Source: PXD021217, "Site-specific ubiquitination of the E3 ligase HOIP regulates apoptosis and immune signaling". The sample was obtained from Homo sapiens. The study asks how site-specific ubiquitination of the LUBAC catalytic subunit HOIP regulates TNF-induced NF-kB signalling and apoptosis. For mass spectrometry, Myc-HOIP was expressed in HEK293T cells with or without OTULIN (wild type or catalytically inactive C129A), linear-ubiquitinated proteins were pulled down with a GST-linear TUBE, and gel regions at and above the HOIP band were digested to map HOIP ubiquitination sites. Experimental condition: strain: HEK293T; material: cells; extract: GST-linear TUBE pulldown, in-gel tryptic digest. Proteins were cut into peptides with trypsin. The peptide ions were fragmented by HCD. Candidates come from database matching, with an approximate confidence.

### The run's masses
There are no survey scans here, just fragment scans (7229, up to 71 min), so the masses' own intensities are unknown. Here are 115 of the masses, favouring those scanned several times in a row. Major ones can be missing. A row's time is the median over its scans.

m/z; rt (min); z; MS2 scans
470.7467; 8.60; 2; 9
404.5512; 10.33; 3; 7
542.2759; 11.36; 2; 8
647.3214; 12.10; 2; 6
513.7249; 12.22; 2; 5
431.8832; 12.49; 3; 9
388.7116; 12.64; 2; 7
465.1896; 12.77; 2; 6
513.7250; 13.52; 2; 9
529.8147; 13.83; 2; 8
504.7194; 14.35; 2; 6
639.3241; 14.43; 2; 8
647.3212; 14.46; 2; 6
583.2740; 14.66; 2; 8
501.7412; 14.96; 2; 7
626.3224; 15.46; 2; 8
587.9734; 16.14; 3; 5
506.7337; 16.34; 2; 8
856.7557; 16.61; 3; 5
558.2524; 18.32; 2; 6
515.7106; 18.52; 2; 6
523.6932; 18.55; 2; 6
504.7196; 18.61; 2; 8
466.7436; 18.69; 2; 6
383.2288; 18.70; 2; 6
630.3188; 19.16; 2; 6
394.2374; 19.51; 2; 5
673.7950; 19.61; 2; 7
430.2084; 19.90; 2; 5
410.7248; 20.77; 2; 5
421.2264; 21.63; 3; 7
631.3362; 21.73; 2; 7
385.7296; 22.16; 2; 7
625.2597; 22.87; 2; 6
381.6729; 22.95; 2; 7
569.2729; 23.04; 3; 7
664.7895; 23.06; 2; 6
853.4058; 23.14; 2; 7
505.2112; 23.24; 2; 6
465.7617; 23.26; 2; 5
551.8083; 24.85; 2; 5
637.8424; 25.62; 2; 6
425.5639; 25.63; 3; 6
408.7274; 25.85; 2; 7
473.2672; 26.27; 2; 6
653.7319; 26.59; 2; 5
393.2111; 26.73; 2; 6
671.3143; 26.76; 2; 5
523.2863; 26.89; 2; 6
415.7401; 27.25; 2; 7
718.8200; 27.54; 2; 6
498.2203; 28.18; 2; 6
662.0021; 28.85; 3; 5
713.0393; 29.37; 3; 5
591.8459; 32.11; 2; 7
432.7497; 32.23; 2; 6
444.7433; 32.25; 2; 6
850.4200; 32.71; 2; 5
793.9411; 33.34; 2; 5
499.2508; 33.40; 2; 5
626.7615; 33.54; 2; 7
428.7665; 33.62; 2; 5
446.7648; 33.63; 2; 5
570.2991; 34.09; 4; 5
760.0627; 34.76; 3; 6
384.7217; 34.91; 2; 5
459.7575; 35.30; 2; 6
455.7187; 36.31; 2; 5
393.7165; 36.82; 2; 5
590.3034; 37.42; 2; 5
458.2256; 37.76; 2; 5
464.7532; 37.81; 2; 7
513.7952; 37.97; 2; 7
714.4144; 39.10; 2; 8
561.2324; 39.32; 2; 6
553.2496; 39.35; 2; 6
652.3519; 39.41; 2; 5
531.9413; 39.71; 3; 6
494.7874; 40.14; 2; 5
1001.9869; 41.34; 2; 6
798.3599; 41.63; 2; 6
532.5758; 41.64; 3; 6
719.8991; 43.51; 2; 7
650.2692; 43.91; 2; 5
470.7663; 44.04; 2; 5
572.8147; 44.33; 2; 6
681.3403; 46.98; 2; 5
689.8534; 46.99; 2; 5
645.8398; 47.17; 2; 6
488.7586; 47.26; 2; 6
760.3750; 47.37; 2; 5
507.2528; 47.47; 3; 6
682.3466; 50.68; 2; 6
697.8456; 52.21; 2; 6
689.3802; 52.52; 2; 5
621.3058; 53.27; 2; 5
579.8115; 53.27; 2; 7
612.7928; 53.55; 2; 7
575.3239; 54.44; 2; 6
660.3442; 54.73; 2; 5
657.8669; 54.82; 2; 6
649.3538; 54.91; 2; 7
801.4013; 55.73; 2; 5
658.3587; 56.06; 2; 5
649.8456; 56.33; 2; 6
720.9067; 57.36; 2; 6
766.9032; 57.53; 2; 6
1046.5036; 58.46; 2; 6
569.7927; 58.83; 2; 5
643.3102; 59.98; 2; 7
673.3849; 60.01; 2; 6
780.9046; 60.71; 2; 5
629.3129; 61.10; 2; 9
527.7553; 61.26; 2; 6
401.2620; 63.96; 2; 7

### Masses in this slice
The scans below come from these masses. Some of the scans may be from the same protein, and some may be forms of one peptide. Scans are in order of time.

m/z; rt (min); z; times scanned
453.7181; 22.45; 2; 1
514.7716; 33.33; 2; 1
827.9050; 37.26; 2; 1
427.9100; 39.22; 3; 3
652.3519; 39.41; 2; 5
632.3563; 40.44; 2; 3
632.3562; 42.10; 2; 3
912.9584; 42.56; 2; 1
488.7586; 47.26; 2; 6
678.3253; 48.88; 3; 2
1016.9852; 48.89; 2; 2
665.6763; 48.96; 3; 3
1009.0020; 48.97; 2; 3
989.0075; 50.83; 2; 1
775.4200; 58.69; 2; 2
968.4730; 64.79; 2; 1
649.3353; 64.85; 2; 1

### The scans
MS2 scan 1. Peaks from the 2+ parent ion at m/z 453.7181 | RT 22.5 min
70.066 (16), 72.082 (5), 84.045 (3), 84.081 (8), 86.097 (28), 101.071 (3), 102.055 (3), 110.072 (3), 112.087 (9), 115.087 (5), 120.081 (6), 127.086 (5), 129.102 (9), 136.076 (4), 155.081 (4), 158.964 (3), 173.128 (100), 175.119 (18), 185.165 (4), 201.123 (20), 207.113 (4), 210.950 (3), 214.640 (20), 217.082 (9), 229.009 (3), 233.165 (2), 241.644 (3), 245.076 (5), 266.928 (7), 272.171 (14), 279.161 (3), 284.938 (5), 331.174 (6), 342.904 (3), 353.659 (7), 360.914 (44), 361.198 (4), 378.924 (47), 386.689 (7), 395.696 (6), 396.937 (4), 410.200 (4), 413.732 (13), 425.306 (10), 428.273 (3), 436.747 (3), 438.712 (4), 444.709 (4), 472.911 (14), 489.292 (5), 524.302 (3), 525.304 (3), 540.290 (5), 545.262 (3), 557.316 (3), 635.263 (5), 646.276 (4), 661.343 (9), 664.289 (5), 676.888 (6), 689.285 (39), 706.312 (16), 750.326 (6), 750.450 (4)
Proposed sequence: SIC[+45.9877]ERPR (confidence 90%)
From: E3 ubiquitin-protein ligase RNF31 (RNF31, Q96EP0)
Matched peaks:
ion	m/z
imm. P	70.066
imm. E-18	84.045
imm. L/I	86.097
imm. E	102.055
imm. R-17	112.087
a2	173.128
y1	175.119
b2	201.123
y2	272.171
y4^2	279.161
y5^2	353.659
y6^2	410.200
y3	428.273
prec-18^2	444.709
y4-17	540.290
y4	557.316
b5	635.263
y5-17	689.285
y5	706.312

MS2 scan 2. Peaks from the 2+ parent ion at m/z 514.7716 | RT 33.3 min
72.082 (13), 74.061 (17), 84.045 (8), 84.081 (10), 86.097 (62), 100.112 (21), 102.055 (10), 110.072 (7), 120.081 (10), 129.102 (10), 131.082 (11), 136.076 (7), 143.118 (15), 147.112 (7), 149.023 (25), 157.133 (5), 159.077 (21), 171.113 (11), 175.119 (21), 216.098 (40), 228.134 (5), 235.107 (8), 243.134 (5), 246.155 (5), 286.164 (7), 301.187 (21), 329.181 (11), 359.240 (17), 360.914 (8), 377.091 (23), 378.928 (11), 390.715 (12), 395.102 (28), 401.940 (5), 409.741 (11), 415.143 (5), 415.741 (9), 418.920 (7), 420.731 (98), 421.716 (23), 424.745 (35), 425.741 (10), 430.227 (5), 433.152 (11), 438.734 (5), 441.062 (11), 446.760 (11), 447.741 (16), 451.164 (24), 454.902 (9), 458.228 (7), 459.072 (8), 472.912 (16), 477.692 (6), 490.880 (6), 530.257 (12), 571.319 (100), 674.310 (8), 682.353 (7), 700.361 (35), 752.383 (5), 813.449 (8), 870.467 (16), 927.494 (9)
Proposed sequence: TGGLEPDLAR (confidence 99%)
From: E3 ubiquitin-protein ligase RNF31 (RNF31, Q96EP0)
Matched peaks:
ion	m/z
a1	74.061
imm. E-18	84.045
imm. L/I	86.097
imm. E	102.055
a2	131.082
b2	159.077
y1	175.119
b3	216.098
int. GGL	228.134
y2	246.155
y5^2	286.164
a4	301.187
b4	329.181
y3	359.240
a5	430.227
b5	458.228
y5	571.319
y6-18	682.353
y6	700.361
y7	813.449
y8	870.467
y9	927.494

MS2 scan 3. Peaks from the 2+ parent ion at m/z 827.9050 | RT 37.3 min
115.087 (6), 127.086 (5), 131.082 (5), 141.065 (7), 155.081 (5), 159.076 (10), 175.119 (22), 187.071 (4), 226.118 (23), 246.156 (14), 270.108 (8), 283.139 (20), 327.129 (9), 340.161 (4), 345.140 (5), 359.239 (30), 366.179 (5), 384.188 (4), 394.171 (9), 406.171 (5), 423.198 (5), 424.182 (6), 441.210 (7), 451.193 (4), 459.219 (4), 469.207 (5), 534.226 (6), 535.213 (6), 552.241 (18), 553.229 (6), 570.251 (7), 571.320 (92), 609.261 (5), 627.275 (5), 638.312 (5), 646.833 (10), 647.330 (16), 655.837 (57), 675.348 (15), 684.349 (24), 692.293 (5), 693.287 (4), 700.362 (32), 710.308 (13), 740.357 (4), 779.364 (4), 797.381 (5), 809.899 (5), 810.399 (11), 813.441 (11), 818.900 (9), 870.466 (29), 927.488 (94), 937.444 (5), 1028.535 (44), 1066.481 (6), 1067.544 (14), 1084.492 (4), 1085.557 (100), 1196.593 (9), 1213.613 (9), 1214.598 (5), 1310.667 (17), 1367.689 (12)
Against scan 2, the neutral mass is about 626.27 Da heavier. The peaks in common include scan 2's y1, y2, y3, y5, y6, y7, y8 and y9. Shifted by that mass: scan 2's b5 to 1084.492 (b12 here).
Proposed sequence: GTEGPQGTGGLEPDLAR (confidence 99%)
From: E3 ubiquitin-protein ligase RNF31 (RNF31, Q96EP0)
Matched peaks:
ion	m/z
int. GP-28	127.086
a2	131.082
b2-18	141.065
int. GP	155.081
b2	159.076
y1	175.119
int. EG	187.071
int. PQ	226.118
y2	246.156
b3-18	270.108
int. GPQ	283.139
b4-18	327.129
int. GPQG	340.161
b4	345.140
y3	359.239
int. PQGT	384.188
b5-18	424.182
int. PQGTG	441.210
b6-18	552.241
b6-17	553.229
b6	570.251
y5	571.320
b7-18	609.261
b7	627.275
y13-18^2	646.833
y13-17^2	647.330
y13^2	655.837
y14-18^2	675.348
y14^2	684.349
y6	700.362
b8-18	710.308
y15-17^2	740.357
y7	813.441
prec-18^2	818.900
y8	870.466
y9	927.488
b11-18	937.444
y10	1028.535
b12-18	1066.481
y11-18	1067.544
b12	1084.492
y11	1085.557
y12-17	1196.593
y12	1213.613
y13	1310.667
y14	1367.689

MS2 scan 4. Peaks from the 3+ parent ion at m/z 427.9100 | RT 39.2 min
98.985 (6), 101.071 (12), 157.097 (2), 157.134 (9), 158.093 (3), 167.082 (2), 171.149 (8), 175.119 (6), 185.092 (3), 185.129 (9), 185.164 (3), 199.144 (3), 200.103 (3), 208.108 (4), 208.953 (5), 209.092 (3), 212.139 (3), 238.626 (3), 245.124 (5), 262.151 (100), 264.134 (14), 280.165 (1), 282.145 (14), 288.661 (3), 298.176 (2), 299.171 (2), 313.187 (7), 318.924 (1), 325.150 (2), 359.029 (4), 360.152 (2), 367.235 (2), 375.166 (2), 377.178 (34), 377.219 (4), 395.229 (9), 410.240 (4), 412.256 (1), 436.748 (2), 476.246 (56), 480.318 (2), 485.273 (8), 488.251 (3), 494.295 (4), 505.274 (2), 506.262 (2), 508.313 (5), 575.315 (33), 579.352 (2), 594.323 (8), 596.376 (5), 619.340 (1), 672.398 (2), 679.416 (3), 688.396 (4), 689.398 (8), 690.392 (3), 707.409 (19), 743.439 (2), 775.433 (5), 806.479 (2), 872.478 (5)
Proposed sequence: LAQPPSLVVDSR (confidence 99%)
From: E3 ubiquitin-protein ligase RNF31 (RNF31, Q96EP0)
Matched peaks:
ion	m/z
imm. Q	101.071
int. PS-28	157.097
a2	157.134
y1-17	158.093
int. PS-18	167.082
int. VV-28	171.149
y1	175.119
int. PS	185.092
b2	185.129
int. VV	199.144
int. AQ	200.103
y4^2	238.626
y2-17	245.124
y2	262.151
int. PPS-18	264.134
int. PSL-18	280.165
int. PPS	282.145
int. PSL	298.176
b3	313.187
y3-17	360.152
y3	377.178
int. PPSL	395.229
b4	410.240
y8^2	436.748
y4	476.246
y9^2	485.273
int. PPSLV	494.295
y5	575.315
b6	594.323
a7	679.416
y6	688.396
b7-18	689.398
b7	707.409
y7	775.433
b8	806.479
y8	872.478

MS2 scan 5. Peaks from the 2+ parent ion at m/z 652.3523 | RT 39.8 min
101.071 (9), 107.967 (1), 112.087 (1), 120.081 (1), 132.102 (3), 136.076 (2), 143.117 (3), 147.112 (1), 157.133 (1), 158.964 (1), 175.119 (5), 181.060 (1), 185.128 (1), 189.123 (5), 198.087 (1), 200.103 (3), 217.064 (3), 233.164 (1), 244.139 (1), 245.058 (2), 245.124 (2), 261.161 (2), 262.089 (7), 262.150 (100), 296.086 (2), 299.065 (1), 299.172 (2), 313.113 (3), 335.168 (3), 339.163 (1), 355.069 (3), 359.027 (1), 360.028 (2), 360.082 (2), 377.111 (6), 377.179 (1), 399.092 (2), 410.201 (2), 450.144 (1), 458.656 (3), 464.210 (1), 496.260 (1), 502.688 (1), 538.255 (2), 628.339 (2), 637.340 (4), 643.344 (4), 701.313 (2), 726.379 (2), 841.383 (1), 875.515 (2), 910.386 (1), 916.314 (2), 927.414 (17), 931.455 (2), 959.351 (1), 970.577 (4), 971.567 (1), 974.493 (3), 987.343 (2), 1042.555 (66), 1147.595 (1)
Proposed sequence: not identified

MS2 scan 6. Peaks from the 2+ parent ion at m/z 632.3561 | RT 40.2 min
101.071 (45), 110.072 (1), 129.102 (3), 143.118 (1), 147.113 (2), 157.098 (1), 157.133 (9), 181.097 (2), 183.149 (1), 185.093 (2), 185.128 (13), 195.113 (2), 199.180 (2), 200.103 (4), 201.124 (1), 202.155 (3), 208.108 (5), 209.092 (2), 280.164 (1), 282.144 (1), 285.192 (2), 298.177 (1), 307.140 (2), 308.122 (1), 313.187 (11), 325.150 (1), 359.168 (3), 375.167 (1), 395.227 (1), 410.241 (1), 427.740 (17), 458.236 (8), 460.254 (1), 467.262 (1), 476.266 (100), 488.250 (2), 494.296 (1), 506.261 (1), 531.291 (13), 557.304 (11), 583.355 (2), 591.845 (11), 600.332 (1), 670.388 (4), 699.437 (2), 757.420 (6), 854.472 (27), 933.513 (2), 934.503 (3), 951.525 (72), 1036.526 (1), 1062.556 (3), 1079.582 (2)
Relative to scan 4, the neutral mass is about 18.01 Da lighter. The peaks in common include that scan's b2, b3 and b4. Moved by the same mass: that scan's y3 to 359.168, y4 to 458.236, y5 to 557.304, y6 to 670.388, y7 to 757.420.
Proposed sequence: LAQPPSLVVDS(-18.01)R (confidence 55%); LAQPPSLVVD(-18.01)SR (confidence 35%)
The fragments leave the site open.
From: E3 ubiquitin-protein ligase RNF31 (RNF31, Q96EP0)
Matched peaks for the leading candidate:
ion	m/z
imm. Q	101.071
int. PS-28	157.098
a2	157.133
int. PS	185.093
b2	185.128
int. PP	195.113
int. AQ	200.103
int. SL	201.124
int. PSL-18	280.164
int. PPS	282.144
a3	285.192
int. PSL	298.177
b3	313.187
y3	359.168
int. PPSL	395.227
b4	410.241
y8^2	427.740
y4	458.236
y9-18^2	467.262
y9^2	476.266
int. PPSLV	494.296
y10-18^2	531.291
y5	557.304
y6	670.388
y7	757.420
y8	854.472
y9-18	933.513
y9-17	934.503
y9	951.525
y10-17	1062.556
y10	1079.582

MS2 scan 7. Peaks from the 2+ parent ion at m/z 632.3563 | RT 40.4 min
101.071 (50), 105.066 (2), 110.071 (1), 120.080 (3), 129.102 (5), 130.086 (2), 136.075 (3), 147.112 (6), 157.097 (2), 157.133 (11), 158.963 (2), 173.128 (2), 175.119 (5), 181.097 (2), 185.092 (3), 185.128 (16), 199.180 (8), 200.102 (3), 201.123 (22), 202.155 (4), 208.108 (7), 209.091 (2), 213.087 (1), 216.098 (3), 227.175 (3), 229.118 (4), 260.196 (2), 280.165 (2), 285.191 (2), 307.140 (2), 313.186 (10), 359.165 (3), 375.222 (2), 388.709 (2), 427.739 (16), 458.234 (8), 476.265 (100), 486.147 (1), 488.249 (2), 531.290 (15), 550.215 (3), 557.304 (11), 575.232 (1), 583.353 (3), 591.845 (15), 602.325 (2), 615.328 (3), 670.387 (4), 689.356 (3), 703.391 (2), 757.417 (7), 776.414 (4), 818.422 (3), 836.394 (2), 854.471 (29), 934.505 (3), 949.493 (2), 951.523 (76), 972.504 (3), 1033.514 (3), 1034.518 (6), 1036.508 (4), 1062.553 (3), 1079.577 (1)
Against scan 4, this peptide measures about 18.01 Da lighter. The peaks in common include scan 4's b2, b3 and y1. Moved by the same mass: scan 4's y3 to 359.165, y4 to 458.234, y5 to 557.304, y6 to 670.387, y7 to 757.417.
Proposed sequence: LAQPPSLVVDS(-18.01)R (confidence 55%); LAQPPSLVVD(-18.01)SR (confidence 35%)
The fragments leave the site open.
From: E3 ubiquitin-protein ligase RNF31 (RNF31, Q96EP0)
Matched peaks for the leading candidate:
ion	m/z
imm. Q	101.071
int. PS-28	157.097
a2	157.133
int. SL-28	173.128
y1	175.119
int. PS	185.092
b2	185.128
int. AQ	200.102
int. SL	201.123
a3	285.191
b3	313.186
y3	359.165
y8^2	427.739
y4	458.234
y9^2	476.265
y10-18^2	531.290
y5	557.304
y6	670.387
y7	757.417
y8	854.471
y9-17	934.505
y9	951.523
y10-17	1062.553
y10	1079.577

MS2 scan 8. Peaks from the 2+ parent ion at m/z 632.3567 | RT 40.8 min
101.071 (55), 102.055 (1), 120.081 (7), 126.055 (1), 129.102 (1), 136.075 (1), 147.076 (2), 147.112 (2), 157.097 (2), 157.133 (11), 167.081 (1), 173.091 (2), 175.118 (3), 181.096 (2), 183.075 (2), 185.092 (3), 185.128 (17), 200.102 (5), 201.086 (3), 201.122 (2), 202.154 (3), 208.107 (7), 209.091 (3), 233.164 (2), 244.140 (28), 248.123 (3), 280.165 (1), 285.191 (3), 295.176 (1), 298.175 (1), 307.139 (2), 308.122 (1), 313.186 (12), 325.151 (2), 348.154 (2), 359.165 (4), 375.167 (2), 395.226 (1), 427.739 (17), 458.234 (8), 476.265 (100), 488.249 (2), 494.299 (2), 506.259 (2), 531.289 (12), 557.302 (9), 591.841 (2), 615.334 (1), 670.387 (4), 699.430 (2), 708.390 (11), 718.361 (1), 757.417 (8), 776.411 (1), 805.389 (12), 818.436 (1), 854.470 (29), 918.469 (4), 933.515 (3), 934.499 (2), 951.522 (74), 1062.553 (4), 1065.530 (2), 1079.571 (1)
Against scan 4, the neutral mass is about 18.01 Da lighter. Shared peaks include scan 4's b2, b3 and y1. Shifted by that mass: scan 4's y2 to 244.140, y3 to 359.165, y4 to 458.234, y5 to 557.302, y6 to 670.387.
Proposed sequence: LAQPPSLVVDS(-18.01)R (confidence 90%)
From: E3 ubiquitin-protein ligase RNF31 (RNF31, Q96EP0)
Matched peaks:
ion	m/z
imm. Q	101.071
int. PS-28	157.097
a2	157.133
int. PS-18	167.081
y1	175.118
int. PS	185.092
b2	185.128
int. AQ	200.102
int. SL	201.122
y2	244.140
int. PSL-18	280.165
a3	285.191
b3-18	295.176
int. PSL	298.175
b3	313.186
y3	359.165
int. PPSL	395.226
y8^2	427.739
y4	458.234
y9^2	476.265
int. PPSLV	494.299
y10-18^2	531.289
y5	557.302
y6	670.387
y7	757.417
y8	854.470
y9-18	933.515
y9-17	934.499
y9	951.522
y10-17	1062.553
y10	1079.571

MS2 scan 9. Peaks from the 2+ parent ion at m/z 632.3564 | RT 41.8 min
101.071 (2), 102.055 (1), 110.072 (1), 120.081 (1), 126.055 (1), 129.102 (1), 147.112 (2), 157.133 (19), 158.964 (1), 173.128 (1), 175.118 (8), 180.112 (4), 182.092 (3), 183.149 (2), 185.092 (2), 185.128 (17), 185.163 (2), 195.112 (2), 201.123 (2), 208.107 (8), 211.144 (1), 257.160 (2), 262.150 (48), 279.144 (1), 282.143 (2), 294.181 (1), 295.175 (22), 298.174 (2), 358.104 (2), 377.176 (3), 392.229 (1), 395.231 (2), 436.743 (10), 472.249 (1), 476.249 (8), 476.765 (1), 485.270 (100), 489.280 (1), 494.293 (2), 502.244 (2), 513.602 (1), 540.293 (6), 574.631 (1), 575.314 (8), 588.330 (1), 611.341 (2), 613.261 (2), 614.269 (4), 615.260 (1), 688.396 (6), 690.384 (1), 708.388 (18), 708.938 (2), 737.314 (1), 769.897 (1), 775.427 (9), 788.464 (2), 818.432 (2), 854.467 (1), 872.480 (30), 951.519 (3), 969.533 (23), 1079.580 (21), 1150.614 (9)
Proposed sequence: none found

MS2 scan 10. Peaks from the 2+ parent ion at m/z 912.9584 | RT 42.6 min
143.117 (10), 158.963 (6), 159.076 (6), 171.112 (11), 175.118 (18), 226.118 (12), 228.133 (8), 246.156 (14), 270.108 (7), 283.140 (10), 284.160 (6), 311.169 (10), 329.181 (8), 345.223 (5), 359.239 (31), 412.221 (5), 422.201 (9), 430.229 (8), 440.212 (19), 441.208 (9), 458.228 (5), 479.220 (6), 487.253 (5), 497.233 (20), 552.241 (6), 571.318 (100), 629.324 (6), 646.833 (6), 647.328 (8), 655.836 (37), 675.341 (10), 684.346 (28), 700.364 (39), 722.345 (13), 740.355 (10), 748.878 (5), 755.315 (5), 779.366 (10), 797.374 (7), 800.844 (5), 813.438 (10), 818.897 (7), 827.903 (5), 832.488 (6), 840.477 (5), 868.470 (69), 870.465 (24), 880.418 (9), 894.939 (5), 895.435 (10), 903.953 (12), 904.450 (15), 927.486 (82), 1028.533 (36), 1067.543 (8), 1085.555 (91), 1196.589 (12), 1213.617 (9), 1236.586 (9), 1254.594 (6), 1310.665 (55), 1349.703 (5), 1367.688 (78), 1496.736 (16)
Relative to scan 3, the neutral mass is about 170.11 Da heavier. Recurring here: that scan's y9, y10, y11, y12, y13, y13^2, y14 and y14^2. Moved by the same mass: scan 3's b2 to 329.181 (b4 here), b6 to 740.355 (b8 here), b7 to 797.374 (b9 here), b12 to 1254.594 (b14 here).
Proposed sequence: GLGTEGPQGTGGLEPDLAR (confidence 99%)
From: E3 ubiquitin-protein ligase RNF31 (RNF31, Q96EP0)
Matched peaks:
ion	m/z
a2	143.117
int. GT	159.076
b2	171.112
y1	175.118
int. PQ	226.118
b3	228.133
y2	246.156
int. GPQ	283.140
b4-18	311.169
b4	329.181
y3	359.239
a5	430.229
b5-18	440.212
int. PQGTG	441.208
b5	458.228
b6-18	497.233
y5	571.318
y13-18^2	646.833
y13-17^2	647.328
y13^2	655.836
y14-18^2	675.341
y14^2	684.346
y6	700.364
b8-18	722.345
b8	740.355
b9-18	779.366
b9	797.374
y7	813.438
y17-18^2	818.897
y17^2	827.903
y8	870.465
b10-18	880.418
prec-18^2	903.953
prec-17^2	904.450
y9	927.486
y10	1028.533
y11-18	1067.543
y11	1085.555
y12-17	1196.589
y12	1213.617
b14-18	1236.586
b14	1254.594
y13	1310.665
y14	1367.688
y15	1496.736

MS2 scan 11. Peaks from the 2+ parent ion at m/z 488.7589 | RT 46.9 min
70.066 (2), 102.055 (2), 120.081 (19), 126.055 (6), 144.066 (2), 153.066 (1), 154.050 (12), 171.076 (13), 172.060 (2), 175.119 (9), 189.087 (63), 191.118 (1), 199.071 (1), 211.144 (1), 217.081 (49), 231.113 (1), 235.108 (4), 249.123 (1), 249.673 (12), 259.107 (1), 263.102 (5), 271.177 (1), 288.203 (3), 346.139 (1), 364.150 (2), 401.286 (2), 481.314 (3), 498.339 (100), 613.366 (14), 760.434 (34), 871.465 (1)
Proposed sequence: SEFDPLLR (confidence 99%)
From: E3 ubiquitin-protein ligase RNF31 (RNF31, Q96EP0)
Matched peaks:
ion	m/z
imm. P	70.066
imm. E	102.055
imm. F	120.081
y1	175.119
a2	189.087
b2-18	199.071
int. PL	211.144
b2	217.081
int. FD-28	235.108
y4^2	249.673
int. FD	263.102
y2-17	271.177
y2	288.203
b3-18	346.139
b3	364.150
y3	401.286
y4-17	481.314
y4	498.339
y5	613.366
y6	760.434
y7-18	871.465

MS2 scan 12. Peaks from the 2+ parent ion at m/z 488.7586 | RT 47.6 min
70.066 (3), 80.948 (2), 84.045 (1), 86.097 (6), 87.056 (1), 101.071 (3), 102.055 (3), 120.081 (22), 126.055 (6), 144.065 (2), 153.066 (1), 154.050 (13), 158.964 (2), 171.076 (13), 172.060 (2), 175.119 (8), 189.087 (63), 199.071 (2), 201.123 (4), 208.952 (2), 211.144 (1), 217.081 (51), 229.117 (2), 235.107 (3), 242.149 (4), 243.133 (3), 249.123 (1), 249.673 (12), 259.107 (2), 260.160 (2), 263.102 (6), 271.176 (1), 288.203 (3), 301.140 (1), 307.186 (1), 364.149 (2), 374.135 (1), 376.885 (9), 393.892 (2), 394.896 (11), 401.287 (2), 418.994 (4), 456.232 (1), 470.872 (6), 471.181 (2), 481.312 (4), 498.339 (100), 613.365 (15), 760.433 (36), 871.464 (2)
The same precursor as scan 11. The peaks in common include scan 11's b3, y1, y2, y3, y4, y4^2, y5 and y6.
Proposed sequence: SEFDPLLR (confidence 99%)
From: E3 ubiquitin-protein ligase RNF31 (RNF31, Q96EP0)
Matched peaks:
ion	m/z
imm. P	70.066
imm. E-18	84.045
imm. L/I	86.097
imm. E	102.055
imm. F	120.081
y1	175.119
a2	189.087
b2-18	199.071
int. PL	211.144
b2	217.081
int. FD-28	235.107
y4^2	249.673
int. FD	263.102
y2-17	271.176
y2	288.203
y5^2	307.186
b3	364.149
y3	401.287
y4-17	481.312
y4	498.339
y5	613.365
y6	760.433
y7-18	871.464

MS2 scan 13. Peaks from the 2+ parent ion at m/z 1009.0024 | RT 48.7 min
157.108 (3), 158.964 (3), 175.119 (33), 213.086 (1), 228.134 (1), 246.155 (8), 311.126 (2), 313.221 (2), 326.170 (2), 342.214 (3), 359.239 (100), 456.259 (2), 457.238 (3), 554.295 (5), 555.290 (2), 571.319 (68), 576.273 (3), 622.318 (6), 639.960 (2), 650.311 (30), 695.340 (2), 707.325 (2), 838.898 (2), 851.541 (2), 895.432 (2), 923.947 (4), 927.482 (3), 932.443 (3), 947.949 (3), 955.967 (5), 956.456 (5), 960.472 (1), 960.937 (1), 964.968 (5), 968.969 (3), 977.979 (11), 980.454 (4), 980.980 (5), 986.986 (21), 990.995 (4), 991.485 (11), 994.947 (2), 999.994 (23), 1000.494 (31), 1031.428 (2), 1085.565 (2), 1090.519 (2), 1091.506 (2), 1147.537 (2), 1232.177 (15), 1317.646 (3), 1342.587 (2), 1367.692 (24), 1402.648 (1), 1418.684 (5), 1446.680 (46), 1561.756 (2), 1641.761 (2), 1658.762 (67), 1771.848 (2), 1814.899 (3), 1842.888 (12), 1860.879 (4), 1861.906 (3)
Against scan 10, this peptide measures about 192.09 Da heavier. Shared peaks include scan 10's b3, y1, y2, y3, y5, y9, y11 and y14. Shifted by that mass, divided by the ion's charge: that scan's b5 to 650.311 (b7 here), b8 to 932.443 (b10 here), b14 to 1446.680 (b16 here), y17^2 to 923.947 (y19^2 here).
Proposed sequence: GLGLGTEGPQGTGGLEPDLAR plus a sodium ion in place of a proton (+21.982 Da), site not determined (confidence 90%)
From: E3 ubiquitin-protein ligase RNF31 (RNF31, Q96EP0)
Matched peaks:
ion	m/z
y1-18	157.108
y1	175.119
int. PD	213.086
b3	228.134
y2	246.155
int. PDL	326.170
y3-17	342.214
y3	359.239
y4-18	456.259
y4-17	457.238
y5-17	554.295
y5	571.319
a7	622.318
b7	650.311
b8	707.325
y17^2	838.898
y18^2	895.432
y19^2	923.947
y9	927.482
b10	932.443
prec-18^2	999.994
prec-17^2	1000.494
y11	1085.565
b12	1090.519
b13	1147.537
b15	1317.646
y14	1367.692
a16	1418.684
b16	1446.680
b18	1658.762
b19	1771.848
b20	1842.888

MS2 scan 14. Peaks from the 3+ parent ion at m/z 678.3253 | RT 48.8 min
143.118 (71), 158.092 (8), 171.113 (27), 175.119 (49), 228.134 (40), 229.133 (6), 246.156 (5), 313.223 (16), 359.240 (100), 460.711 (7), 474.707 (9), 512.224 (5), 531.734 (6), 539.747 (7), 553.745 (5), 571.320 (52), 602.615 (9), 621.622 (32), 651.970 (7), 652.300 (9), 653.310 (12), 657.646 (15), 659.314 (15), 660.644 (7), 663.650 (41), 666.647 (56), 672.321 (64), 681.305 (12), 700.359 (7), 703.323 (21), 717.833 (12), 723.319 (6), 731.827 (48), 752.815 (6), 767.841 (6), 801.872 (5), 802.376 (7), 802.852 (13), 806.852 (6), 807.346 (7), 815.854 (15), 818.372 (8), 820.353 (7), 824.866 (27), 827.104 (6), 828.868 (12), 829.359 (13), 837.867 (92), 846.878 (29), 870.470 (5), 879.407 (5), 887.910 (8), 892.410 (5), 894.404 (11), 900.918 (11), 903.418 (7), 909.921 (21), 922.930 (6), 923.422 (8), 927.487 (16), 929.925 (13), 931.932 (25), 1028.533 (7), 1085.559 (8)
Compared with scan 13, the neutral mass is about 15.96 Da heavier. Recurring here: that scan's b3, y1, y2, y3, y5, y9 and y11. Moved by the same mass, divided by the ion's charge: scan 13's y17^2 to 846.878, y18^2 to 903.418, y19^2 to 931.932.
Proposed sequence: GLGLGTEGPQGTGGLEPDLAR with a calcium ion in place of two protons (+37.947 Da); the site is not settled (confidence 90%)
From: E3 ubiquitin-protein ligase RNF31 (RNF31, Q96EP0)
Matched peaks:
ion	m/z
a2	143.118
y1-17	158.092
b2	171.113
y1	175.119
b3	228.134
y2-17	229.133
y2	246.156
y3	359.240
y5	571.320
y18^3	602.615
y19^3	621.622
y20^3	659.314
prec-18^3	672.321
y6	700.359
y15^2	767.841
y16^2	818.372
b9	820.353
y17-18^2	837.867
y17^2	846.878
y8	870.470
y18-18^2	894.404
y18^2	903.418
y19-18^2	922.930
y19-17^2	923.422
y9	927.487
y19^2	931.932
y10	1028.533
y11	1085.559

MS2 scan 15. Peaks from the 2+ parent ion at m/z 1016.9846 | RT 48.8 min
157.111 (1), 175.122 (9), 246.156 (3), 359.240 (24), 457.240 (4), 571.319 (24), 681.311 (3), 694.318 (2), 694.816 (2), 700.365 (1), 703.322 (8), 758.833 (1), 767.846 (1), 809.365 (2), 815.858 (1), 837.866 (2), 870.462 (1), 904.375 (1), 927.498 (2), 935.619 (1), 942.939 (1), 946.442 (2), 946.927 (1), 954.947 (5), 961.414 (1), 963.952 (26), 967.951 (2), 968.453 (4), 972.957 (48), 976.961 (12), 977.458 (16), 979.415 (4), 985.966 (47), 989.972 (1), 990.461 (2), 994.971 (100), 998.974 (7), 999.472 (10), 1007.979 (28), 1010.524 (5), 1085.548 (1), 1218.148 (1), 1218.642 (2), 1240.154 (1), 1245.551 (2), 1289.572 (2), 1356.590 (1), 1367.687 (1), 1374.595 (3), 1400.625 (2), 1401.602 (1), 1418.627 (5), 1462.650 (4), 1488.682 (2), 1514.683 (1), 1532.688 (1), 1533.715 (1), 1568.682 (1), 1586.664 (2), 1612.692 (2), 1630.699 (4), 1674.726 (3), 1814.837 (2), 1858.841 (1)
The same neutral mass as scan 14, at another charge and at about the same time. The peaks in common include scan 14's y2, y3, y5, y6, y8, y9, y11 and y15^2.
Proposed sequence: GLGLGTEGPQGTGGLEPDLAR and a calcium ion in place of two protons (+37.947 Da), position not fixed by the fragments (confidence 90%)
From: E3 ubiquitin-protein ligase RNF31 (RNF31, Q96EP0)
Matched peaks:
ion	m/z
y1	175.122
y2	246.156
y3	359.240
y4-17	457.240
y5	571.319
y6	700.365
y15-18^2	758.833
y15^2	767.846
y16-18^2	809.365
y17-18^2	837.866
y8	870.462
y9	927.498
prec-18^2	1007.979
y10-18	1010.524
y11	1085.548
y14	1367.687
b16	1462.650
b18	1674.726
b20	1858.841

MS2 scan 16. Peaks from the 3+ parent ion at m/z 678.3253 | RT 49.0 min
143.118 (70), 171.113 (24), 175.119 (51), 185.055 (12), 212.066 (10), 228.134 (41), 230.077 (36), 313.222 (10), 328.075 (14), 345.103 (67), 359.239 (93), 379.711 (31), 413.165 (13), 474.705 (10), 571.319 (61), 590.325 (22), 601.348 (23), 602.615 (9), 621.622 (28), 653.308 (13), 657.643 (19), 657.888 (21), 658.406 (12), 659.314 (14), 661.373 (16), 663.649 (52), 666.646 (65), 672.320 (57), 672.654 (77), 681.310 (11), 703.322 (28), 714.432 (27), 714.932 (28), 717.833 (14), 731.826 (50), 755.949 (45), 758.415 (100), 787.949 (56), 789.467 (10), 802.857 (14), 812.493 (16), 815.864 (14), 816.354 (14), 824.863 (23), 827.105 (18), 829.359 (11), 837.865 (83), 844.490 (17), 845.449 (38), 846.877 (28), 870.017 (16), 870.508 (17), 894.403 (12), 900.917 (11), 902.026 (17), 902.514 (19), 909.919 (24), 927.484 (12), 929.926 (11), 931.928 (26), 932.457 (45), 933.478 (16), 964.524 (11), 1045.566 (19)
Proposed sequence: GLGLGTEGPQGTGGLEPDLAR with a calcium ion in place of two protons (+37.947 Da) (unlocalised) (confidence 40%); none of these (confidence 60%)
From: E3 ubiquitin-protein ligase RNF31 (RNF31, Q96EP0), if the peptide is right
Matched peaks:
ion	m/z
a2	143.118
b2	171.113
y1	175.119
b3	228.134
y3	359.239
y5	571.319
y18^3	602.615
y19^3	621.622
y20^3	659.314
prec-18^3	672.320
prec-17^3	672.654
y17-18^2	837.865
y17^2	846.877
y9	927.484
y19^2	931.928

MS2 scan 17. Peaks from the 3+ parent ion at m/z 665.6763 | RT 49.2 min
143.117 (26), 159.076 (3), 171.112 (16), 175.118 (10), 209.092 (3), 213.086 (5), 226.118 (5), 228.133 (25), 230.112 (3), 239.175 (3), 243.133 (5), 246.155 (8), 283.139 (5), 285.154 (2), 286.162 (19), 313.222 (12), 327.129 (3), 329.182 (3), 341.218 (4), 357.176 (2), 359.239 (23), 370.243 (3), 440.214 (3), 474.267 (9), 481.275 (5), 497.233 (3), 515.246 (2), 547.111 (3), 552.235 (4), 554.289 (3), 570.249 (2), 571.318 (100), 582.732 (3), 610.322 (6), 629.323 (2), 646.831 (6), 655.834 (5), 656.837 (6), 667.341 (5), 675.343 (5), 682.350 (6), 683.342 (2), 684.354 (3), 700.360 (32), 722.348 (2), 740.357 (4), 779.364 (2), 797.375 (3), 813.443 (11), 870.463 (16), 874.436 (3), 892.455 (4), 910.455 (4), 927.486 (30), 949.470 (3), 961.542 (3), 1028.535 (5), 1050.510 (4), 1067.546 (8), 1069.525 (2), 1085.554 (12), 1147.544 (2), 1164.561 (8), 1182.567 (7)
Against scan 13, the neutral mass is about 21.98 Da lighter. Recurring here: that scan's b3, y1, y2, y3, y5, y9 and y11. Moved by the same mass: scan 13's b10 to 910.455.
Proposed sequence: GLGLGTEGPQGTGGLEPDLAR (confidence 99%)
From: E3 ubiquitin-protein ligase RNF31 (RNF31, Q96EP0)
Matched peaks:
ion	m/z
a2	143.117
int. GT	159.076
b2	171.112
y1	175.118
int. PD	213.086
int. PQ	226.118
b3	228.133
int. LE	243.133
y2	246.155
int. GPQ	283.139
y5^2	286.162
a4	313.222
int. GLGT	329.182
b4	341.218
int. GGLE	357.176
y3	359.239
y4	474.267
b6-18	481.275
y5-17	554.289
y5	571.318
b7-18	610.322
y13-18^2	646.831
y13^2	655.834
b8-18	667.341
y14-18^2	675.343
y6-18	682.350
y6	700.360
y15-17^2	740.357
y7	813.443
y8	870.463
b10-18	892.455
b10	910.455
y9	927.486
b11-18	949.470
y10	1028.535
b12-18	1050.510
y11-18	1067.546
y11	1085.554
b14-18	1164.561
b14	1182.567

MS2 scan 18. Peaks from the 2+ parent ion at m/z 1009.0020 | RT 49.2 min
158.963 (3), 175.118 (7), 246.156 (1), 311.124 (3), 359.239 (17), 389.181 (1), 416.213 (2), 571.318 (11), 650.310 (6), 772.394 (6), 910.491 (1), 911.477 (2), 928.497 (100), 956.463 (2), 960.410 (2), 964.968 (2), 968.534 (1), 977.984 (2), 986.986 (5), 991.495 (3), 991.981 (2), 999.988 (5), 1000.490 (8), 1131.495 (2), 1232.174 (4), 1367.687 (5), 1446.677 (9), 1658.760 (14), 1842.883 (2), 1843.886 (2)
Proposed sequence: GLGLGTEGPQGTGGLEPDLAR with a sodium ion in place of a proton (+21.982 Da); the site is not settled (confidence 40%); none of these (confidence 60%)
From: E3 ubiquitin-protein ligase RNF31 (RNF31, Q96EP0), if the peptide is right
Matched peaks:
ion	m/z
y1	175.118
y2	246.156
y3	359.239
y5	571.318
b7	650.310
prec-18^2	999.988
prec-17^2	1000.490
y14	1367.687
b16	1446.677
b18	1658.760
b20	1842.883
b20+i	1843.886

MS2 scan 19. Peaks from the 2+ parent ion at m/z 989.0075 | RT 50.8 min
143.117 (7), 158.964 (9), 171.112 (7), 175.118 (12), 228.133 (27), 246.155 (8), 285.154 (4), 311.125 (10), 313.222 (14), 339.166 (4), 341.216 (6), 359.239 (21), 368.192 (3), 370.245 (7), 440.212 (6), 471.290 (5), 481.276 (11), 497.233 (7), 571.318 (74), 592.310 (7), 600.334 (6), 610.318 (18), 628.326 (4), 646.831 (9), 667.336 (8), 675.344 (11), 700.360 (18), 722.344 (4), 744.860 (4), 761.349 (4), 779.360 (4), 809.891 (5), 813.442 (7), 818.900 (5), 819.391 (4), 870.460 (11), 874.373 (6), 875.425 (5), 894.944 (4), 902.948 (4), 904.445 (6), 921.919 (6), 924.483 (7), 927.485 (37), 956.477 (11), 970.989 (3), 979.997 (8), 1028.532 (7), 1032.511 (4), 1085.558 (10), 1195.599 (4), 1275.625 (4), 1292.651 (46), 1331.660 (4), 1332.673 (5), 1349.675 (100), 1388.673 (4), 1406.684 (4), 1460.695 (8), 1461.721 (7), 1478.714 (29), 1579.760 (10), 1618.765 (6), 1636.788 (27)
Proposed sequence: unidentified

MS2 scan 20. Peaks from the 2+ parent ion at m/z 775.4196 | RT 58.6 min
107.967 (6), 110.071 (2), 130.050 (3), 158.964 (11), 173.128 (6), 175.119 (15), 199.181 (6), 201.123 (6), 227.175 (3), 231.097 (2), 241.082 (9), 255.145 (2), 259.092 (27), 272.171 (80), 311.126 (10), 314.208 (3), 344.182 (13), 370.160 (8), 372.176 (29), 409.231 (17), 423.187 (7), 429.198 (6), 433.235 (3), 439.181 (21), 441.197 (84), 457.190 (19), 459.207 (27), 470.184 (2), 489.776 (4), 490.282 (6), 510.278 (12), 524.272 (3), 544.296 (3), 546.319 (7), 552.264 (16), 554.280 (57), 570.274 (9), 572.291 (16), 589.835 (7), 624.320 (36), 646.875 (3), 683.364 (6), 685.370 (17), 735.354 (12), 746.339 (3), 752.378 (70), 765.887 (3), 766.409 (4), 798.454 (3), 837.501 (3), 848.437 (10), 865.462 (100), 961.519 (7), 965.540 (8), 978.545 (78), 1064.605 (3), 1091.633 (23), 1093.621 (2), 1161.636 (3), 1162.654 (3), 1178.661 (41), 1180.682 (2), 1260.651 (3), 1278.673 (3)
Proposed sequence: (+27.99)-TELSLLLQNTHPR (confidence 90%)
From: E3 ubiquitin-protein ligase RNF31 (RNF31, Q96EP0)
Matched peaks:
ion	m/z
imm. H	110.071
b1	130.050
int. LS-28	173.128
y1	175.119
int. LL-28	199.181
int. LS	201.123
int. LL	227.175
a2	231.097
b2-18	241.082
y2-17	255.145
b2	259.092
y2	272.171
int. LSL	314.208
a3	344.182
b3	372.176
y3	409.231
y7^2	433.235
b4-18	441.197
b4	459.207
y8^2	489.776
y4	510.278
a5	544.296
y9^2	546.319
b5-18	554.280
b5	572.291
y10^2	589.835
y5	624.320
b6	685.370
y6-17	735.354
y6	752.378
prec-18^2	766.409
b7	798.454
y7-17	848.437
y7	865.462
y8-17	961.519
y8	978.545
y9	1091.633
y10-17	1161.636
y10	1178.661
b11-18	1260.651
b11	1278.673

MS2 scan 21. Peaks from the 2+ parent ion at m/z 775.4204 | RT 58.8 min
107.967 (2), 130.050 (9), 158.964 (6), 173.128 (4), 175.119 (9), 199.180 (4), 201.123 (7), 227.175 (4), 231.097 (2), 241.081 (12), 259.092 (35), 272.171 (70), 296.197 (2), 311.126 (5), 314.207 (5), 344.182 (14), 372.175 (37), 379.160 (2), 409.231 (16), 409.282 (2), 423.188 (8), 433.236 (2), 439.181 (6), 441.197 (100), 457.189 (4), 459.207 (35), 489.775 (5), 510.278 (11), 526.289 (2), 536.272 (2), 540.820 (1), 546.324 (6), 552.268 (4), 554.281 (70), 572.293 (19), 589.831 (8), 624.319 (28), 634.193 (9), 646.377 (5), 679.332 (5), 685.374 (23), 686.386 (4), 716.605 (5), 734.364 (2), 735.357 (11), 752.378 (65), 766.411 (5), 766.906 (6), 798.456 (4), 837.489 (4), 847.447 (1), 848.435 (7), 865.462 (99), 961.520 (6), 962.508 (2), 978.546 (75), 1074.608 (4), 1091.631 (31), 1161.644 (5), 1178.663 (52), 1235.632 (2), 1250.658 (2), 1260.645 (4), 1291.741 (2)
Same precursor as scan 20 and at about the same time. Recurring here: that scan's y7, y7^2, y8, y8^2, y9, y9^2, y10 and y10^2.
Proposed sequence: (+27.99)-TELSLLLQNTHPR (confidence 90%)
From: E3 ubiquitin-protein ligase RNF31 (RNF31, Q96EP0)
Matched peaks:
ion	m/z
b1	130.050
int. LS-28	173.128
y1	175.119
int. LL-28	199.180
int. LS	201.123
int. LL	227.175
a2	231.097
b2-18	241.081
b2	259.092
y2	272.171
int. LSL-18	296.197
int. LSL	314.207
a3	344.182
b3	372.175
y3	409.231
y7^2	433.236
b4-18	441.197
b4	459.207
y8^2	489.775
y4	510.278
y9^2	546.324
b5-18	554.281
b5	572.293
y10^2	589.831
y5	624.319
y11^2	646.377
b6	685.374
y6-18	734.364
y6-17	735.357
y6	752.378
prec-18^2	766.411
prec-17^2	766.906
b7	798.456
y7-18	847.447
y7-17	848.435
y7	865.462
y8-17	961.520
y8	978.546
y9-17	1074.608
y9	1091.631
y10-17	1161.644
y10	1178.663
b11-18	1260.645
y11	1291.741

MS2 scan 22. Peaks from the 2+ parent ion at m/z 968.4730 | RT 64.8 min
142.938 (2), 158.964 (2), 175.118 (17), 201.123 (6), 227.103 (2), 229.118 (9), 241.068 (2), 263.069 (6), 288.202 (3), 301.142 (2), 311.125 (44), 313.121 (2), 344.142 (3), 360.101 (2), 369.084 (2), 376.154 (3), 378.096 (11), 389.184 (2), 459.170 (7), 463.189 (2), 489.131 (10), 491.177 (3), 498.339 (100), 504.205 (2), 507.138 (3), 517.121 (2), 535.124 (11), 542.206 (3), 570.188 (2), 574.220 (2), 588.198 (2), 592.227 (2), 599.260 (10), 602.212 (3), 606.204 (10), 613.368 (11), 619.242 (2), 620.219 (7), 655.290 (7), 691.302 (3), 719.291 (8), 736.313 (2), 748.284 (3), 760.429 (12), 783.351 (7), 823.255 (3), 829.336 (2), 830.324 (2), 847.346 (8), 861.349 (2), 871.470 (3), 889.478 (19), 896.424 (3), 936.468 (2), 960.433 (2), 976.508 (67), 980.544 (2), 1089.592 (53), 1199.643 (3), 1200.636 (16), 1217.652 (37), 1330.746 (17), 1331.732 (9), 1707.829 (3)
Relative to scan 11, this peptide measures about 959.43 Da heavier. Recurring here: that scan's y1, y2, y4, y5 and y6.
Proposed sequence: VEDDM(+15.99)LQLSEFDPLLR (confidence 99%)
From: E3 ubiquitin-protein ligase RNF31 (RNF31, Q96EP0)
Matched peaks:
ion	m/z
y1	175.118
a2	201.123
b2	229.118
int. DM(+15.99)	263.069
y2	288.202
b3	344.142
int. EDD	360.101
int. DM(+15.99)L	376.154
int. DDM(+15.99)	378.096
int. M(+15.99)LQ	389.184
b4	459.170
int. DDM(+15.99)L	491.177
y4	498.339
int. EDDM(+15.99)	507.138
b5-64	542.206
b5-18	588.198
b5	606.204
y5	613.368
b6-64	655.290
b6	719.291
y6	760.429
b7-64	783.351
b7-18	829.336
b7-17	830.324
b7	847.346
y7-18	871.470
y7	889.478
prec-64^2	936.468
b8	960.433
y8	976.508
y9	1089.592
y10-18	1199.643
y10-17	1200.636
y10	1217.652
y11	1330.746
y14	1707.829

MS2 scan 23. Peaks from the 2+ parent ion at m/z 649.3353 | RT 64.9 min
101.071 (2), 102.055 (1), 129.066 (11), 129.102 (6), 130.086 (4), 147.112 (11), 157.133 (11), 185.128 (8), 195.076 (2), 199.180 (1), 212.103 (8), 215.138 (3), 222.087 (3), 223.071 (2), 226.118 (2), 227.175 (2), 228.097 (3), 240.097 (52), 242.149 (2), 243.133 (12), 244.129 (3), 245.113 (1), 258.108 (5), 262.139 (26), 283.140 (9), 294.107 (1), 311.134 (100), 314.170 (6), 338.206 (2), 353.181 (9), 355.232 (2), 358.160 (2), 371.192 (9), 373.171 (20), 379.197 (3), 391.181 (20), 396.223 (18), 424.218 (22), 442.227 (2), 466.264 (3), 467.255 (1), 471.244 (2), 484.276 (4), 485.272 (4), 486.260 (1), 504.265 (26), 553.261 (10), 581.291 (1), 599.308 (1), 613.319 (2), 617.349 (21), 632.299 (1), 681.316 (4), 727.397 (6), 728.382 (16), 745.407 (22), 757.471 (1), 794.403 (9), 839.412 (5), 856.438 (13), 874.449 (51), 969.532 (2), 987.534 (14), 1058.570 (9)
Proposed sequence: (-17.03)-QQALEQLLEDK (confidence 99%)
From: E3 ubiquitin-protein ligase RNF31 (RNF31, Q96EP0)
Matched peaks:
ion	m/z
imm. Q	101.071
imm. E	102.055
y1-18	129.102
y1-17	130.086
y1	147.112
int. AL-28	157.133
int. AL	185.128
int. LL-28	199.180
a2	212.103
int. LE-28	215.138
b2-18	222.087
b2-17	223.071
int. LL	227.175
b2	240.097
int. QL	242.149
int. LE	243.133
y2-18	244.129
y2-17	245.113
int. EQ	258.108
y2	262.139
a3	283.140
b3-17	294.107
b3	311.134
int. ALE	314.170
int. LEQ-18	353.181
int. QLL	355.232
int. LED	358.160
int. LEQ	371.192
y3-18	373.171
y3	391.181
a4	396.223
b4	424.218
int. QALE	442.227
int. LLED	471.244
int. LEQL	484.276
y4	504.265
b5	553.261
y5	617.349
b6	681.316
y6-18	727.397
y6-17	728.382
y6	745.407
b7	794.403
y7-18	856.438
y7	874.449
y8	987.534
y9	1058.570

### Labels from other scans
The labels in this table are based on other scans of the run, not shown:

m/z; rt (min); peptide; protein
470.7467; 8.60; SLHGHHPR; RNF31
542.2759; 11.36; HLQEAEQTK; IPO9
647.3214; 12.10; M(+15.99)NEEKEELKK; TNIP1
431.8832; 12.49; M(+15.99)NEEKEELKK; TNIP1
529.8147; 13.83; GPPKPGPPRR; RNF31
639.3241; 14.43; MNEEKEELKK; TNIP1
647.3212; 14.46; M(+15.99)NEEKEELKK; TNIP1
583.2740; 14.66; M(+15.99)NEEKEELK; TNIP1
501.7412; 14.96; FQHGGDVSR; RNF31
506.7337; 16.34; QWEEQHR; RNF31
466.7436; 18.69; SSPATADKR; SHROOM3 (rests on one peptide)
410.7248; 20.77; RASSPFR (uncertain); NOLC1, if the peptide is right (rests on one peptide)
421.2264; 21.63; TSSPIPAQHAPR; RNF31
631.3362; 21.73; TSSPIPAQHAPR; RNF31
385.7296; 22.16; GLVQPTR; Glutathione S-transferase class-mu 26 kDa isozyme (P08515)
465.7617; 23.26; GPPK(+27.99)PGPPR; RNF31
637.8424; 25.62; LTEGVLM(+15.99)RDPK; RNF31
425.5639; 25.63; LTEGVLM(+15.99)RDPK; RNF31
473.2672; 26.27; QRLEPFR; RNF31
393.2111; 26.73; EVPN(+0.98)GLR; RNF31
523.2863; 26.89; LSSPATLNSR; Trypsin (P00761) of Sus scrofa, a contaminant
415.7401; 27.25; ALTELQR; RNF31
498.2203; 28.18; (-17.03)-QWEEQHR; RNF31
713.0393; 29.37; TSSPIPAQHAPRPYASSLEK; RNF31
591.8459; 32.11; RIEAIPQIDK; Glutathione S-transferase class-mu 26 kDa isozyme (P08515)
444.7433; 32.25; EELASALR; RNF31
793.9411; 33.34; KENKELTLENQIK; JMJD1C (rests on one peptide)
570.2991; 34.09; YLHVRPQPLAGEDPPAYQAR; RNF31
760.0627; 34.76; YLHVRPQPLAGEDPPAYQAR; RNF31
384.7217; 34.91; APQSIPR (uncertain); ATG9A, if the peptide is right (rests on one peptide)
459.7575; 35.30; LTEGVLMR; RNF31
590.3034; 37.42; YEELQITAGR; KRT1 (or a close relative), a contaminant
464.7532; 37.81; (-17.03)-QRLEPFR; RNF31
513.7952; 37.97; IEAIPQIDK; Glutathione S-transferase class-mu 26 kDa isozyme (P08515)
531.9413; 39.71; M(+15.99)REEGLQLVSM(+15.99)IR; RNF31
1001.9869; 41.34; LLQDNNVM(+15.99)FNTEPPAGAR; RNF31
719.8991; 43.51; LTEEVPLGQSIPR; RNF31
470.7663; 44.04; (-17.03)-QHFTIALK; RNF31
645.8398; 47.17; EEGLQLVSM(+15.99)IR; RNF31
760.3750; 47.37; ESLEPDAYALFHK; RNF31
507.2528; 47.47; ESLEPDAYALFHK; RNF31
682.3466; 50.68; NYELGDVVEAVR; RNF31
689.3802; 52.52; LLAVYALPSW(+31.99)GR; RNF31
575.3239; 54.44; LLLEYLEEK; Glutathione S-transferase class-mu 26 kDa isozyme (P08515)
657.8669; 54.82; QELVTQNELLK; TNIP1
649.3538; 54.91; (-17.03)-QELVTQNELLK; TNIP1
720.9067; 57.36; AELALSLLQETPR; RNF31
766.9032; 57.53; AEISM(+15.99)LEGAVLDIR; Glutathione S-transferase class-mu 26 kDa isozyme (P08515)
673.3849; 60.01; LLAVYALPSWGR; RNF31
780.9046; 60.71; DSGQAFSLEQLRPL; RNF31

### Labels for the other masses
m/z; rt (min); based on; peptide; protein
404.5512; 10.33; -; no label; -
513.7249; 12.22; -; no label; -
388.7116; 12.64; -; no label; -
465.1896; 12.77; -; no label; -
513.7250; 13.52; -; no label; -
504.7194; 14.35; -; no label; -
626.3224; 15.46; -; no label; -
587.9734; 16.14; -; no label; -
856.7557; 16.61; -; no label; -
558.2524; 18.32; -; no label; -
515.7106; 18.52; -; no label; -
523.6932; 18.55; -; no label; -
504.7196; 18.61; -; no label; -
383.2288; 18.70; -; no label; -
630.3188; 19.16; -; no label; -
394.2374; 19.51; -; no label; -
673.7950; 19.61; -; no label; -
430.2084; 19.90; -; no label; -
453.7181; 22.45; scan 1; SIC[+45.9877]ERPR; RNF31
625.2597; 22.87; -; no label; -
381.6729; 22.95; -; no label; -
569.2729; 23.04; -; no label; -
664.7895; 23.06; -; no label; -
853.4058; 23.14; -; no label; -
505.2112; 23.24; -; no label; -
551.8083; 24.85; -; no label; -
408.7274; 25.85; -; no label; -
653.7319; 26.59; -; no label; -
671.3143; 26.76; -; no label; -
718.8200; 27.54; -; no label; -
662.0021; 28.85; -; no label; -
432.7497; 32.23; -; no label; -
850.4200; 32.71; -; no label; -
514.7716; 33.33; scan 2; TGGLEPDLAR; RNF31
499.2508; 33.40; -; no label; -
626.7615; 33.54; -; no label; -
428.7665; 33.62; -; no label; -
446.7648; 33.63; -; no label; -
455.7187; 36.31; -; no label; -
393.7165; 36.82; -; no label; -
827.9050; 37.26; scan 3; GTEGPQGTGGLEPDLAR; RNF31
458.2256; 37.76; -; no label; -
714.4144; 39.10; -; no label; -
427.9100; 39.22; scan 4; LAQPPSLVVDSR; RNF31
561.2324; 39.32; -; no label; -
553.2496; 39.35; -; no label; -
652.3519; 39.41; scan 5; no label; -
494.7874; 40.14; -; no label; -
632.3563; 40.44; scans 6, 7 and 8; LAQPPSLVVDS(-18.01)R; RNF31
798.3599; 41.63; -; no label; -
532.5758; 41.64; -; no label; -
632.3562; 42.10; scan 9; no label; -
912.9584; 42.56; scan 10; GLGTEGPQGTGGLEPDLAR; RNF31
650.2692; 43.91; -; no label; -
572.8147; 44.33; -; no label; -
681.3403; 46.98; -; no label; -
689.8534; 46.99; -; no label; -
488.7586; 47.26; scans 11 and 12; SEFDPLLR; RNF31
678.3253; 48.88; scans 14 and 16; GLGLGTEGPQGTGGLEPDLAR, carrying a calcium ion in place of two protons (+37.947 Da) at an undetermined site; RNF31
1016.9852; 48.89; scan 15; GLGLGTEGPQGTGGLEPDLAR, carrying a calcium ion in place of two protons (+37.947 Da) at an undetermined site; RNF31
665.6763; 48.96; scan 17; GLGLGTEGPQGTGGLEPDLAR; RNF31
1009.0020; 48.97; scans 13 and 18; GLGLGTEGPQGTGGLEPDLAR + a sodium ion in place of a proton (+21.982 Da) (site open); RNF31
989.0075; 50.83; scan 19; no label; -
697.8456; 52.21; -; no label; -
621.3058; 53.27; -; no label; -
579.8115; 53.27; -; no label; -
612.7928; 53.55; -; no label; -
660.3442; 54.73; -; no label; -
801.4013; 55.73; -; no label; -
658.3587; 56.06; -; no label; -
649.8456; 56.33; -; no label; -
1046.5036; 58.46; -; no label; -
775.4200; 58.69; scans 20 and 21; (+27.99)-TELSLLLQNTHPR; RNF31
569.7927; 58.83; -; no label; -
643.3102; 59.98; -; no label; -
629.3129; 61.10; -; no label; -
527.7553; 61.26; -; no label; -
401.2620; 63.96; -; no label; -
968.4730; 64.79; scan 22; VEDDM(+15.99)LQLSEFDPLLR; RNF31
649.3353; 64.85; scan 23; (-17.03)-QQALEQLLEDK; RNF31

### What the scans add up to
- Scans 1, 2, 3, 4, 6, 7, 8, 10, 11, 12, 13, 14, 15, 17, 20, 21, 22 and 23: 10 peptides of E3 ubiquitin-protein ligase RNF31 (RNF31, Q96EP0). These scans cover residues 158-197, 331-351 and 371-389 of its 1072 residues. Scans 16 and 18 may belong here too.